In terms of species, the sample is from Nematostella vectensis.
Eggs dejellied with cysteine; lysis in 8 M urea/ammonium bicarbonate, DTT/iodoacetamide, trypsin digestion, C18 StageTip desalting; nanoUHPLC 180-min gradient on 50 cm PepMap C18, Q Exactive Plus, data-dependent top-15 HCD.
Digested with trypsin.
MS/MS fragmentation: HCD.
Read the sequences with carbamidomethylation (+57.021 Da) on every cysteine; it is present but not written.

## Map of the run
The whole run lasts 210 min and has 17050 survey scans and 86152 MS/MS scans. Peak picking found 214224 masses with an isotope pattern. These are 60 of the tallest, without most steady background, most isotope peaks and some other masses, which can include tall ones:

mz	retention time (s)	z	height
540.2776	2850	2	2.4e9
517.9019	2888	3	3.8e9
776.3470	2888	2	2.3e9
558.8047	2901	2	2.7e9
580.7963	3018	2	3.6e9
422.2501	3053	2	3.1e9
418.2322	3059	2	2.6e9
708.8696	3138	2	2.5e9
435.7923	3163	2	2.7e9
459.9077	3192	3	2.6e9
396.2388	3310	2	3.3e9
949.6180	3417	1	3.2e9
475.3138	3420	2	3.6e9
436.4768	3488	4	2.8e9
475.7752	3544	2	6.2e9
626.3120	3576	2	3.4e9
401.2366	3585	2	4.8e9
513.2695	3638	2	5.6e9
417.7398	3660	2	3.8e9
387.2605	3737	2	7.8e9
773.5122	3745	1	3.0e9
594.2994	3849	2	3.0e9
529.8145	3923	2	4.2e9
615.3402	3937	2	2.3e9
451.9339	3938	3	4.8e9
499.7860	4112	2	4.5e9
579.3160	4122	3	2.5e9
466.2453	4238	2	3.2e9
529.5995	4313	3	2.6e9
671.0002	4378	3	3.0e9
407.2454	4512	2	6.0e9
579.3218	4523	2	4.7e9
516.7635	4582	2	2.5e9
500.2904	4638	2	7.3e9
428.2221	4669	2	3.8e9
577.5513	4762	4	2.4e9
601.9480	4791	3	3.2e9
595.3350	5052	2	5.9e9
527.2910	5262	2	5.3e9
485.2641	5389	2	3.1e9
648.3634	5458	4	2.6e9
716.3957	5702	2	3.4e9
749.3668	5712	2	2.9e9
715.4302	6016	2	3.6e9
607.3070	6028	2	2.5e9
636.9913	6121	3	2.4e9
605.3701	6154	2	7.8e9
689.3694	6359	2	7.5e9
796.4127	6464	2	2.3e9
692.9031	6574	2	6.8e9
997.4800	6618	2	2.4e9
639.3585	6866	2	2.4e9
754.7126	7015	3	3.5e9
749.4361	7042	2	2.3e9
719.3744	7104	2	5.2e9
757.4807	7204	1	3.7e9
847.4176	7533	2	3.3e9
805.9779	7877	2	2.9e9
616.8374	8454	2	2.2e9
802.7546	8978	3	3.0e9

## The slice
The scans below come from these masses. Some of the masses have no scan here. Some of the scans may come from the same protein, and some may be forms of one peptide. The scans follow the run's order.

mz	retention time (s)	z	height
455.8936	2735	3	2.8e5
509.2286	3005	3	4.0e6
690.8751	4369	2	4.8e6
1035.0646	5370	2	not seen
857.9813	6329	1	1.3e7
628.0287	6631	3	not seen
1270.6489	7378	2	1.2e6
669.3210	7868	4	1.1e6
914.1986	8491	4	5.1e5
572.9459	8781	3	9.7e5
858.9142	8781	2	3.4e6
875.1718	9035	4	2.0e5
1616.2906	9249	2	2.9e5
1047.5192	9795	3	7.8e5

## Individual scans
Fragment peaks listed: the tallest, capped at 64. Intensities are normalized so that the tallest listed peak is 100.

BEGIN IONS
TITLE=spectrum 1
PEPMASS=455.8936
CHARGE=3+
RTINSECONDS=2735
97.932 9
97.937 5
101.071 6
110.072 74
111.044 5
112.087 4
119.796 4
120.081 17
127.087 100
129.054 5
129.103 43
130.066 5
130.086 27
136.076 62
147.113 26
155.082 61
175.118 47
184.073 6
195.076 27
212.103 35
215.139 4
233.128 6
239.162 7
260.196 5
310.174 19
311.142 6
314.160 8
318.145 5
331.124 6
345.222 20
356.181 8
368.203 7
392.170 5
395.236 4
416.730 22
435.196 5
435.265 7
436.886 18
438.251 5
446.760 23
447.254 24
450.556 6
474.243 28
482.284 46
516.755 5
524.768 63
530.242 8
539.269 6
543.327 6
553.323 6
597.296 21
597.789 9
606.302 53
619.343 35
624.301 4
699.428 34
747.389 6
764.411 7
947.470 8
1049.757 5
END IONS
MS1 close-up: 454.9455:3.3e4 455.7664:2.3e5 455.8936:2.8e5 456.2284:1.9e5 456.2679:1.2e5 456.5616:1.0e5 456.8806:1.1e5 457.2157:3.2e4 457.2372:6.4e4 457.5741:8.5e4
Peak identities:
* 110.07 = imm(H)
* 112.09 = imm(R-NH3)
* 127.09 = a2
* 136.08 = imm(Y)
* 155.08 = b2
* 175.12 = y1
* 310.17 = y5^2
* 318.15 = b3
* 331.12 = int. TDN
* 345.22 = y3
* 416.73 = y7^2
* 436.89 = y11^3
* 474.24 = y8^2
* 482.28 = y4
* 524.77 = y9^2
* 597.30 = y10-H2O^2
* 597.79 = y10-NH3^2
* 606.30 = y10^2
* 619.34 = y5
* 947.47 = y8
Candidates, best first: {"GPYTDNVHHAVR": "99%"}

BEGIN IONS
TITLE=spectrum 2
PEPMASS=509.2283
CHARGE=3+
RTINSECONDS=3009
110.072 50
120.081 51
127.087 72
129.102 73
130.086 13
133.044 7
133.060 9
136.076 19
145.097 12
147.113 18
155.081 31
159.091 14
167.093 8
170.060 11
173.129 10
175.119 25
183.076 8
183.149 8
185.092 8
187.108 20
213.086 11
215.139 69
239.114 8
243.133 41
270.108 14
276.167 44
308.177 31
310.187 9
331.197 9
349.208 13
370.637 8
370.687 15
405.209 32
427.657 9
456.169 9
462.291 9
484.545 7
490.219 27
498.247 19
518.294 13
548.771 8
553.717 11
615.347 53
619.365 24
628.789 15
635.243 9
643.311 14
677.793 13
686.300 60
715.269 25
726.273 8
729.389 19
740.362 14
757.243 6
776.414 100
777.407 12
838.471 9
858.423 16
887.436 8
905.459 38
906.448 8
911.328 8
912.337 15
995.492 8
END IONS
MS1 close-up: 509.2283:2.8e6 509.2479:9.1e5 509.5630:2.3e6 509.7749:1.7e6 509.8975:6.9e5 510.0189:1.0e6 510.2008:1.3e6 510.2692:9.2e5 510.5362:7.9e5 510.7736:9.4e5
Peak identities:
* 110.07 = imm(H)
* 127.09 = a2
* 133.04 = imm(C(cam))
* 155.08 = b2
* 175.12 = y1
* 270.11 = b3
* 276.17 = y2
* 308.18 = y5^2
* 405.21 = y3
* 456.17 = b8^2
* 490.22 = y12^3
* 498.25 = y8^2
* 518.29 = y4
* 548.77 = y9^2
* 615.35 = y5
* 628.79 = y10^2
* 677.79 = y11-NH3^2
* 686.30 = y11^2
* 729.39 = y6
* 858.42 = y7
* 911.33 = b8
* 995.49 = y8
Candidates, best first: {"GPDCTHENPLETR": "99%"}

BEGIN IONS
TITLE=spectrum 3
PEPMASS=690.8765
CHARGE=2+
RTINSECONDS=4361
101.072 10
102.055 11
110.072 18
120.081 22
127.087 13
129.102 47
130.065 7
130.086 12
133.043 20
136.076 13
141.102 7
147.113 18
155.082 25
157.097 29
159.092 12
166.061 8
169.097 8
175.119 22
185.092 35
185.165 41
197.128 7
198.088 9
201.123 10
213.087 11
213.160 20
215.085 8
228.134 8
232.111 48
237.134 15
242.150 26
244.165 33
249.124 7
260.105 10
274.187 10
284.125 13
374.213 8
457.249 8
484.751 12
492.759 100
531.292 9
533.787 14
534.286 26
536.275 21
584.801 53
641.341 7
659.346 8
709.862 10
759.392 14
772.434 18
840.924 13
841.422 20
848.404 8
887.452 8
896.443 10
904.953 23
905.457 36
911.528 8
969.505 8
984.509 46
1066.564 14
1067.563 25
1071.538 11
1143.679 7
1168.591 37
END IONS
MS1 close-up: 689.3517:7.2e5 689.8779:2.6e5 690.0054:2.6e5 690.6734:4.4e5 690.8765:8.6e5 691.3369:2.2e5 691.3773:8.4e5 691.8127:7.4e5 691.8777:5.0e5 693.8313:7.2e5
Peak identities:
* 101.07 = imm(Q)
* 102.06 = imm(E)
* 175.12 = y1
* 185.17 = a2
* 213.16 = b2
* 274.19 = y2
* 492.76 = y8^2
* 531.29 = y4
* 536.28 = y9^2
* 584.80 = y10^2
* 641.34 = y11^2
* 659.35 = y5
* 772.43 = y6
* 887.45 = y7
* 984.51 = y8
* 1071.54 = y9
* 1168.59 = y10
Candidates, best first: {"VLPSPDLQQEVR": "99%"}

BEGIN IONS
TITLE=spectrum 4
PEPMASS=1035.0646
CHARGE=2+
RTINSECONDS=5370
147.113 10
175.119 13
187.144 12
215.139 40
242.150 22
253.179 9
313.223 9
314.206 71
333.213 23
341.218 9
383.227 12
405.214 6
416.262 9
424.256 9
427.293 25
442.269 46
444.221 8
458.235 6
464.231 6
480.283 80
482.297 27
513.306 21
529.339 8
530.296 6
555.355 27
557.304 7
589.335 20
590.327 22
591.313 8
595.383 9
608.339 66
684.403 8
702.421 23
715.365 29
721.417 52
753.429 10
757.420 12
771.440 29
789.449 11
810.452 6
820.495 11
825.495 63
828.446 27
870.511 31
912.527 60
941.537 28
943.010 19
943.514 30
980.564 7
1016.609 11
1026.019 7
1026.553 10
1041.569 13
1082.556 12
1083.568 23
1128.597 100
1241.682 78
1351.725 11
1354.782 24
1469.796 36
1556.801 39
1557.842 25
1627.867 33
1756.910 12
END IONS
Peak identities:
* 175.12 = y1
* 242.15 = int. LQ
* 313.22 = b3
* 314.21 = int. IIS
* 416.26 = y3
* 424.26 = b4-H2O
* 442.27 = b4
* 513.31 = b5
* 529.34 = y4
* 715.37 = b7
* 825.50 = y7
* 828.45 = b8
* 912.53 = y8
* 941.54 = b9
* 943.01 = y17^2
* 943.51 = y17^2 isotope
* 1026.55 = precursor-NH3^2
* 1041.57 = y9
* 1128.60 = y10
* 1241.68 = y11
* 1354.78 = y12
* 1469.80 = y13
* 1627.87 = y15
* 1756.91 = y16
Candidates, best first: {"ALKEASDIISESPQALQLR": "99%"}

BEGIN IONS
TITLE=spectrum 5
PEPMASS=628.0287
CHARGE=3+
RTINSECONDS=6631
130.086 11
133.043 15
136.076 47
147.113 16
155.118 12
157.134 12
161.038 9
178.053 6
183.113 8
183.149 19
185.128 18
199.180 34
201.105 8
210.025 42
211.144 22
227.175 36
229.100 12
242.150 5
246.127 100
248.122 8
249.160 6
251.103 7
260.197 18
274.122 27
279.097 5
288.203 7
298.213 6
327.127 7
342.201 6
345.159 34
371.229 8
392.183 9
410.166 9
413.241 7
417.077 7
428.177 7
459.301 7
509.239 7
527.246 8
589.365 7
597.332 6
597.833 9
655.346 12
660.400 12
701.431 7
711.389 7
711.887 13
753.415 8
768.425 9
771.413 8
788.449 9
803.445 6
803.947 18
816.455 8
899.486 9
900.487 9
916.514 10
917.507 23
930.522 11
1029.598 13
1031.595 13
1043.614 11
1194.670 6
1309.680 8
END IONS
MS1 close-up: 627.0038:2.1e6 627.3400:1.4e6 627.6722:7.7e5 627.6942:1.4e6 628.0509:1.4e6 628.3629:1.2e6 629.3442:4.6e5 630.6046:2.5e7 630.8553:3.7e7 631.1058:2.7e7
Peak identities:
* 130.09 = y1-NH3
* 147.11 = y1
* 199.18 = a2
* 227.18 = b2
* 260.20 = y2
* 342.20 = int. VEL
* 371.23 = y3-H2O
* 428.18 = int. PDNT
* 527.25 = int. PDNTV
* 589.37 = y5
* 660.40 = y6
* 753.42 = b7
* 788.45 = y7
* 899.49 = y8-NH3
* 900.49 = y8-NH3 isotope
* 916.51 = y8
* 1029.60 = y9
Candidates, best first: {"LLVPDNTVIQQATVELK with an M+1 precursor": "99%"}

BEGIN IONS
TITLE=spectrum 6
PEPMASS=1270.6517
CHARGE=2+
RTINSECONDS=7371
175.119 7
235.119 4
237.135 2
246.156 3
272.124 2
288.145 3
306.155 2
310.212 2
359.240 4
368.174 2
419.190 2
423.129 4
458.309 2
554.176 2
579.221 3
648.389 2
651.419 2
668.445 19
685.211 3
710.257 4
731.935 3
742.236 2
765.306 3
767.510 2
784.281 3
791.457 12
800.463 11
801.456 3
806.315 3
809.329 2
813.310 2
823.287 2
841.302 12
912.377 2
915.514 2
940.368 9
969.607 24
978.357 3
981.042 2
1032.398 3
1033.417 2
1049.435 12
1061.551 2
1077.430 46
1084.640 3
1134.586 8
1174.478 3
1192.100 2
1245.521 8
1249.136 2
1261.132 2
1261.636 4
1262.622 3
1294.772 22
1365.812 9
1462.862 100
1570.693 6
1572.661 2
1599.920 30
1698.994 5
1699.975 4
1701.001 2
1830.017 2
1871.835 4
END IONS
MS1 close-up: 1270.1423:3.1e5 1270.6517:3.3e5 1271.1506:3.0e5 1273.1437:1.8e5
Peak identities:
* 175.12 = y1
* 235.12 = int. HP
* 237.14 = int. VH
* 246.16 = y2
* 272.12 = b3
* 306.16 = int. HPA
* 310.21 = int. VPL
* 359.24 = y3
* 368.17 = int. MVH
* 419.19 = b4
* 458.31 = y4
* 554.18 = int. DFCM
* 579.22 = b5
* 651.42 = y6-NH3
* 668.45 = y6
* 710.26 = b6
* 731.94 = y14^2
* 767.51 = y7
* 791.46 = y15-H2O^2
* 800.46 = y15^2
* 813.31 = a7
* 823.29 = b7-H2O
* 841.30 = b7
* 912.38 = a8
* 915.51 = y17^2
* 940.37 = b8
* 969.61 = y9
* 981.04 = y18^2
* 1049.44 = a9
* 1077.43 = b9
* 1084.64 = y10
* 1134.59 = y20^2
* 1174.48 = b10
* 1192.10 = y21^2
* 1245.52 = b11
* 1261.13 = precursor-H2O^2
* 1261.64 = precursor-NH3^2
* 1294.77 = y12
* 1365.81 = y13
* 1462.86 = y14
* 1570.69 = b14
* 1599.92 = y15
* 1698.99 = y16
* 1830.02 = y17
* 1871.84 = b17
Candidates, best first: {"GVDFCMMVHPAPIDTTVPLVLAR with an M+1 precursor": "99%"}

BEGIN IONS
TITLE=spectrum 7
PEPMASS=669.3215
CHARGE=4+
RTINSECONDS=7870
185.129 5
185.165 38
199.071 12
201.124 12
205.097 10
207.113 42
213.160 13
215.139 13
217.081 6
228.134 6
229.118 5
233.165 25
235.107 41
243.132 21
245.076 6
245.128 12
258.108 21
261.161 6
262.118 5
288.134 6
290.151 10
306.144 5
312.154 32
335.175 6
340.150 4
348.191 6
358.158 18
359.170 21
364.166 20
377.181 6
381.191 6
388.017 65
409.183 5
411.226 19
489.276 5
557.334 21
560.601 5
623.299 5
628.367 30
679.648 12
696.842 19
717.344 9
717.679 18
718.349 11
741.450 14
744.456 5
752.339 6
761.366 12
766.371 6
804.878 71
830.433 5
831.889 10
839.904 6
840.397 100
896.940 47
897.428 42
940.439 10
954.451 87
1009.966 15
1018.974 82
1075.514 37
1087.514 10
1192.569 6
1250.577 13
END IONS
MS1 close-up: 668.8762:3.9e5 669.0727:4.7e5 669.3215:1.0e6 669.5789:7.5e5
Peak identities:
* 185.13 = int. IA
* 199.07 = int. SE-H2O
* 201.12 = int. DI-CO
* 207.11 = int. FS-CO
* 215.14 = int. LE-CO
* 217.08 = int. SE
* 228.13 = int. QV
* 229.12 = int. DI
* 233.17 = int. FL-CO
* 235.11 = int. FS
* 243.13 = int. LE
* 245.08 = int. ED
* 261.16 = int. FL
* 262.12 = int. FN
* 288.13 = int. AFS-H2O
* 290.15 = b3
* 306.14 = int. AFS
* 340.15 = int. LED-H2O
* 348.19 = int. SFL
* 358.16 = int. LED
* 359.17 = b4-H2O
* 377.18 = b4
* 489.28 = y4
* 560.60 = y14^3
* 623.30 = y10^2
* 679.65 = y17^3
* 696.84 = y11^2
* 717.34 = y18^3
* 717.68 = y18^3 isotope
* 761.37 = y12^2
* 766.37 = b7
* 804.88 = y13^2
* 831.89 = y14-NH3^2
* 840.40 = y14^2
* 896.94 = y15^2
* 954.45 = y16^2
* 1009.97 = y17-H2O^2
* 1018.97 = y17^2
* 1075.51 = y18^2
* 1192.57 = y20^2
Candidates, best first: {"AAFSFLEDIASEFNREYGHQVSR with an M+1 precursor": "99%"}

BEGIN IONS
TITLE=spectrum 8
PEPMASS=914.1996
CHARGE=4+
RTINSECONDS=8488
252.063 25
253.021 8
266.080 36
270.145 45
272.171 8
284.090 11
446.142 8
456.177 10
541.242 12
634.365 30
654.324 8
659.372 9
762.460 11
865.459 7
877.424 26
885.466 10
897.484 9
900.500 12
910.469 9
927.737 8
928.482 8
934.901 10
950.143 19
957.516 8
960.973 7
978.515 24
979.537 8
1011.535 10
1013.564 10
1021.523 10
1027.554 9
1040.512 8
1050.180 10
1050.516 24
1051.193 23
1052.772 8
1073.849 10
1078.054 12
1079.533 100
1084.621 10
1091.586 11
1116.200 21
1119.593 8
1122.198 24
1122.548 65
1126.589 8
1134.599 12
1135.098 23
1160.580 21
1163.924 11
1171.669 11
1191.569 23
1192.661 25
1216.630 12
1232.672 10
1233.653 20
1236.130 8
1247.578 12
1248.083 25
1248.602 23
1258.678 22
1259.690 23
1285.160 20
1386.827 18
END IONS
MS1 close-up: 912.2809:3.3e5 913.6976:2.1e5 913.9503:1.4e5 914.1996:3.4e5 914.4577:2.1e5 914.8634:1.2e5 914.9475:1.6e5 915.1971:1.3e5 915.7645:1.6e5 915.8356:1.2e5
Peak identities:
* 270.15 = b3-H2O
* 634.37 = y5
* 762.46 = y6
* 1021.52 = y17^2
* 1050.18 = y26^3
* 1050.52 = y26^3 isotope
* 1078.05 = y18^2
* 1122.20 = y28^3
* 1134.60 = y19^2
* 1135.10 = y19^2 isotope
* 1192.66 = y10
Candidates, best first: {"SSIESGNMMFHYILENSVCFLTLTDKPFSKR with an M+2 precursor": "85%"}

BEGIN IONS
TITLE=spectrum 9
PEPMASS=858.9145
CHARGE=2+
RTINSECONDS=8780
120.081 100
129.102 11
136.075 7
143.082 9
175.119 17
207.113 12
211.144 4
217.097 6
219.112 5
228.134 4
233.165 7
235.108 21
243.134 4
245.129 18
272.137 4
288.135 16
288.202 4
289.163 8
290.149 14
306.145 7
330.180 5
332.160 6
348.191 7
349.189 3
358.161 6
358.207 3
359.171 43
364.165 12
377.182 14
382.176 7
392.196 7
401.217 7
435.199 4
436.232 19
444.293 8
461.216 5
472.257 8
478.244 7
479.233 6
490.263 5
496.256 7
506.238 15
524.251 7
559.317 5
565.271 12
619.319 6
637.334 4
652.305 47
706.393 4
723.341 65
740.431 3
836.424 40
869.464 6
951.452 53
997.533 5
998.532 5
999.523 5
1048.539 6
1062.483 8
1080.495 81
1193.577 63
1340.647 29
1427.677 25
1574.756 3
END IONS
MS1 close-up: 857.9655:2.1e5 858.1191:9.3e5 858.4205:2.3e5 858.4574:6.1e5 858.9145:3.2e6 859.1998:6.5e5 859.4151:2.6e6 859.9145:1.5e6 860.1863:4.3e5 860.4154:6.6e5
Peak identities:
* 120.08 = imm(F)
* 143.08 = b2
* 175.12 = y1
* 207.11 = int. FS-CO
* 217.10 = int. FS-H2O
* 219.11 = int. AF
* 235.11 = int. FS
* 243.13 = int. LE
* 272.14 = b3-H2O
* 288.14 = int. AFS-H2O
* 289.16 = y2
* 290.15 = b3
* 306.15 = int. AFS
* 330.18 = int. SFL-H2O
* 348.19 = int. SFL
* 349.19 = a4
* 358.16 = int. LED
* 359.17 = b4-H2O
* 364.17 = int. FSF-H2O
* 377.18 = b4
* 382.18 = int. FSF
* 436.23 = y3
* 496.26 = a5
* 506.24 = b5-H2O
* 524.25 = b5
* 565.27 = y4
* 619.32 = b6-H2O
* 637.33 = b6
* 652.31 = y5
* 723.34 = y6
* 836.42 = y7
* 951.45 = y8
* 1062.48 = y9-H2O
* 1080.50 = y9
* 1193.58 = y10
* 1340.65 = y11
* 1427.68 = y12
* 1574.76 = y13
Candidates, best first: {"AAFSFLEDIASEFNR": "99%"}

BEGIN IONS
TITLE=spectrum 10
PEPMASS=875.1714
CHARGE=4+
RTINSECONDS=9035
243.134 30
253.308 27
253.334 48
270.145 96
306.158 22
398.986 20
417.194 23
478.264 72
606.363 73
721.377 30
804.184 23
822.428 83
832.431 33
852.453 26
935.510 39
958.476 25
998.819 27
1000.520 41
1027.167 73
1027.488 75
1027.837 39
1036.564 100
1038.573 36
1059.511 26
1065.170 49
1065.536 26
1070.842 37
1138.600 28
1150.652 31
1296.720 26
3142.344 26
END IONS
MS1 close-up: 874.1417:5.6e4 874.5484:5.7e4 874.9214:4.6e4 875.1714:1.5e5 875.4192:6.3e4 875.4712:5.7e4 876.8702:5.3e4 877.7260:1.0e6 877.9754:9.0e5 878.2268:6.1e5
Peak identities:
* 243.13 = int. IE
* 270.15 = b3-H2O
* 417.19 = b4
* 478.26 = y4
* 606.36 = y5
* 721.38 = y6
* 822.43 = y7
* 935.51 = y8
* 1027.17 = y26^3
* 1036.56 = y9
* 1296.72 = y11
Candidates, best first: {"SSIESGNMMFHYILENSVCFLTLTDKPFSK with an M+2 precursor": "75%", "SSIESGN[Deamidated]MMFHYILENSVCFLTLTDKPFSK with an M+1 precursor": "5%", "SSIESGNMMFHYILEN[Deamidated]SVCFLTLTDKPFSK with an M+1 precursor": "5%"}

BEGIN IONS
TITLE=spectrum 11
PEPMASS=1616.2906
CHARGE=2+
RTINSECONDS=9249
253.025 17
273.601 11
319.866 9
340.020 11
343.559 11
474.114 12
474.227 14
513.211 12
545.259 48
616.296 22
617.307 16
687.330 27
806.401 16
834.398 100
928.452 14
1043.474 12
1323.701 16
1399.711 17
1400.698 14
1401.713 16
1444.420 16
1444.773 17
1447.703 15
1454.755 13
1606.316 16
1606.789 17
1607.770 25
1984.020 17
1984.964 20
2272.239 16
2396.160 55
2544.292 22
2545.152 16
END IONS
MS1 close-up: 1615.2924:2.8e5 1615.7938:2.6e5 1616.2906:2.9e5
Peak identities:
* 474.23 = b5
* 545.26 = b6
* 616.30 = b7
* 687.33 = b8
* 806.40 = a9
* 834.40 = b9
* 928.45 = y8
* 1399.71 = y13
* 1606.79 = precursor-NH3^2
* 1984.02 = y19
* 2396.16 = y22
Candidates, best first: {"GHAAHAAAFPWEGIN[Deamidated]ALDAVVMAYTSISAMR with an M+2 precursor": "80%", "GHAAHAAAFPWEGINALDAVVMAYTSISAMR with an M+3 precursor": "5%"}

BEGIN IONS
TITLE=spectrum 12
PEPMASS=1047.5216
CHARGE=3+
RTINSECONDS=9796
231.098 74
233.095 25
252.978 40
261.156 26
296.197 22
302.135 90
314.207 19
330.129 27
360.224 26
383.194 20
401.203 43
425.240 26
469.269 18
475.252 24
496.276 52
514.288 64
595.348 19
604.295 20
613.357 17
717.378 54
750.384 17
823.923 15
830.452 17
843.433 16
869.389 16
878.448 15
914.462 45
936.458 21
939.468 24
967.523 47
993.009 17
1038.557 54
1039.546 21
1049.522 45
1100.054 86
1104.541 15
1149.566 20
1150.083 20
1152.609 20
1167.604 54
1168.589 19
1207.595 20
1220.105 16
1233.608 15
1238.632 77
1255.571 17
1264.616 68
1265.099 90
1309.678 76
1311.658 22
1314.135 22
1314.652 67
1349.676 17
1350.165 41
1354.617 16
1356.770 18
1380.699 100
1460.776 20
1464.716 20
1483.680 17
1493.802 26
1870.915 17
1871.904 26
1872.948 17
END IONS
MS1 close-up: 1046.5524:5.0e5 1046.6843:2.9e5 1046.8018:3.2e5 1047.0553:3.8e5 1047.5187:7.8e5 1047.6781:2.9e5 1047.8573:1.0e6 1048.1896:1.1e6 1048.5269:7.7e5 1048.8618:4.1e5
Peak identities:
* 231.10 = int. TE
* 261.16 = y2
* 296.20 = b3-H2O
* 302.14 = int. TEA
* 314.21 = b3
* 330.13 = int. VDD
* 360.22 = y3
* 401.20 = int. TEAV
* 425.24 = b4-H2O
* 475.25 = y4
* 496.28 = b5-H2O
* 514.29 = b5
* 595.35 = b6-H2O
* 604.30 = y5
* 613.36 = b6
* 717.38 = y6
* 830.45 = y7
* 878.45 = y16^2
* 967.52 = y8
* 1038.56 = y9
* 1049.52 = y19^2
* 1100.05 = y20^2
* 1167.60 = y10
* 1238.63 = y11
* 1264.62 = y23^2
* 1309.68 = y12
* 1314.14 = y24^2
* 1349.68 = y25^2
* 1380.70 = y13
* 1464.72 = y27^2
* 1483.68 = b14-NH3
* 1493.80 = y14
* 1870.92 = y17
* 1871.90 = y17 isotope
Candidates, best first: {"VLTEAVDDVTNIDDFLAAAEAHILEDVNK": "99%"}

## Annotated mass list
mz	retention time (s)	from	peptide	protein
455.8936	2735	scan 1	GPYTDNVHHAVR	Catenin alpha (A7RIF5)
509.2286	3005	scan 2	GPDCTHENPLETR	Sodium/potassium-transporting ATPase subunit alpha (A7S6M1)
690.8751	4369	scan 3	VLPSPDLQQEVR	Importin N-terminal domain-containing protein (A7T0R7)
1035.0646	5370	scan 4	ALKEASDIISESPQALQLR	Band 7 domain-containing protein (A7RZ14)
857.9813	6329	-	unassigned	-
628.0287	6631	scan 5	LLVPDNTVIQQATVELK with an M+1 precursor	Importin N-terminal domain-containing protein (A7T0R7)
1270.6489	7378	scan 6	GVDFCMMVHPAPIDTTVPLVLAR with an M+1 precursor	Peptidase M20 domain-containing protein 2 (A7SUT4)
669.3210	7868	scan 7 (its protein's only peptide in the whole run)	AAFSFLEDIASEFNREYGHQVSR with an M+1 precursor	Vesicle-trafficking protein SEC22b (A7S1V0) (rests on one peptide)
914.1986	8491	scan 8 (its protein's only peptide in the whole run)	SSIESGNMMFHYILENSVCFLTLTDKPFSKR with an M+2 precursor	Vesicle-trafficking protein SEC22b (A7S1V0) (rests on one peptide)
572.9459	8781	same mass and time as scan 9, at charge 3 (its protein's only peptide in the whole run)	AAFSFLEDIASEFNR	Vesicle-trafficking protein SEC22b (A7S1V0) (rests on one peptide)
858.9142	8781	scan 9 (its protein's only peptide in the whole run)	AAFSFLEDIASEFNR	Vesicle-trafficking protein SEC22b (A7S1V0) (rests on one peptide)
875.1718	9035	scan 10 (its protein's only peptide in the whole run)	SSIESGNMMFHYILENSVCFLTLTDKPFSK with an M+2 precursor (uncertain)	Vesicle-trafficking protein SEC22b (A7S1V0) (rests on one peptide)
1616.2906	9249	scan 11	GHAAHAAAFPWEGIN[Deamidated]ALDAVVMAYTSISAMR with an M+2 precursor (uncertain)	Peptidase M20 domain-containing protein 2 (A7SUT4)
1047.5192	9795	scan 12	VLTEAVDDVTNIDDFLAAAEAHILEDVNK	Catenin alpha (A7RIF5)

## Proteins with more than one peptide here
- Scans 1 and 12: 2 peptides of Catenin alpha (NEMVEDRAFT_v1g82641, A7RIF5). These scans cover residues 483-511 and 552-563 of its 628 residues.
- Scans 3 and 5: 2 peptides of Importin N-terminal domain-containing protein (NEMVEDRAFT_v1g248390, A7T0R7). These scans cover residues 11-27 and 1057-1068 of its 1107 residues.
- Scans 6 and 11: 2 peptides of Peptidase M20 domain-containing protein 2 (NEMVEDRAFT_v1g132910, A7SUT4). These scans cover residues 151-173 and 182-212 of its 377 residues.
- Scans 7, 8, 9 and 10: 4 peptides of Vesicle-trafficking protein SEC22b (NEMVEDRAFT_v1g165401, A7S1V0). These scans cover residues 52-105 of its 215 residues.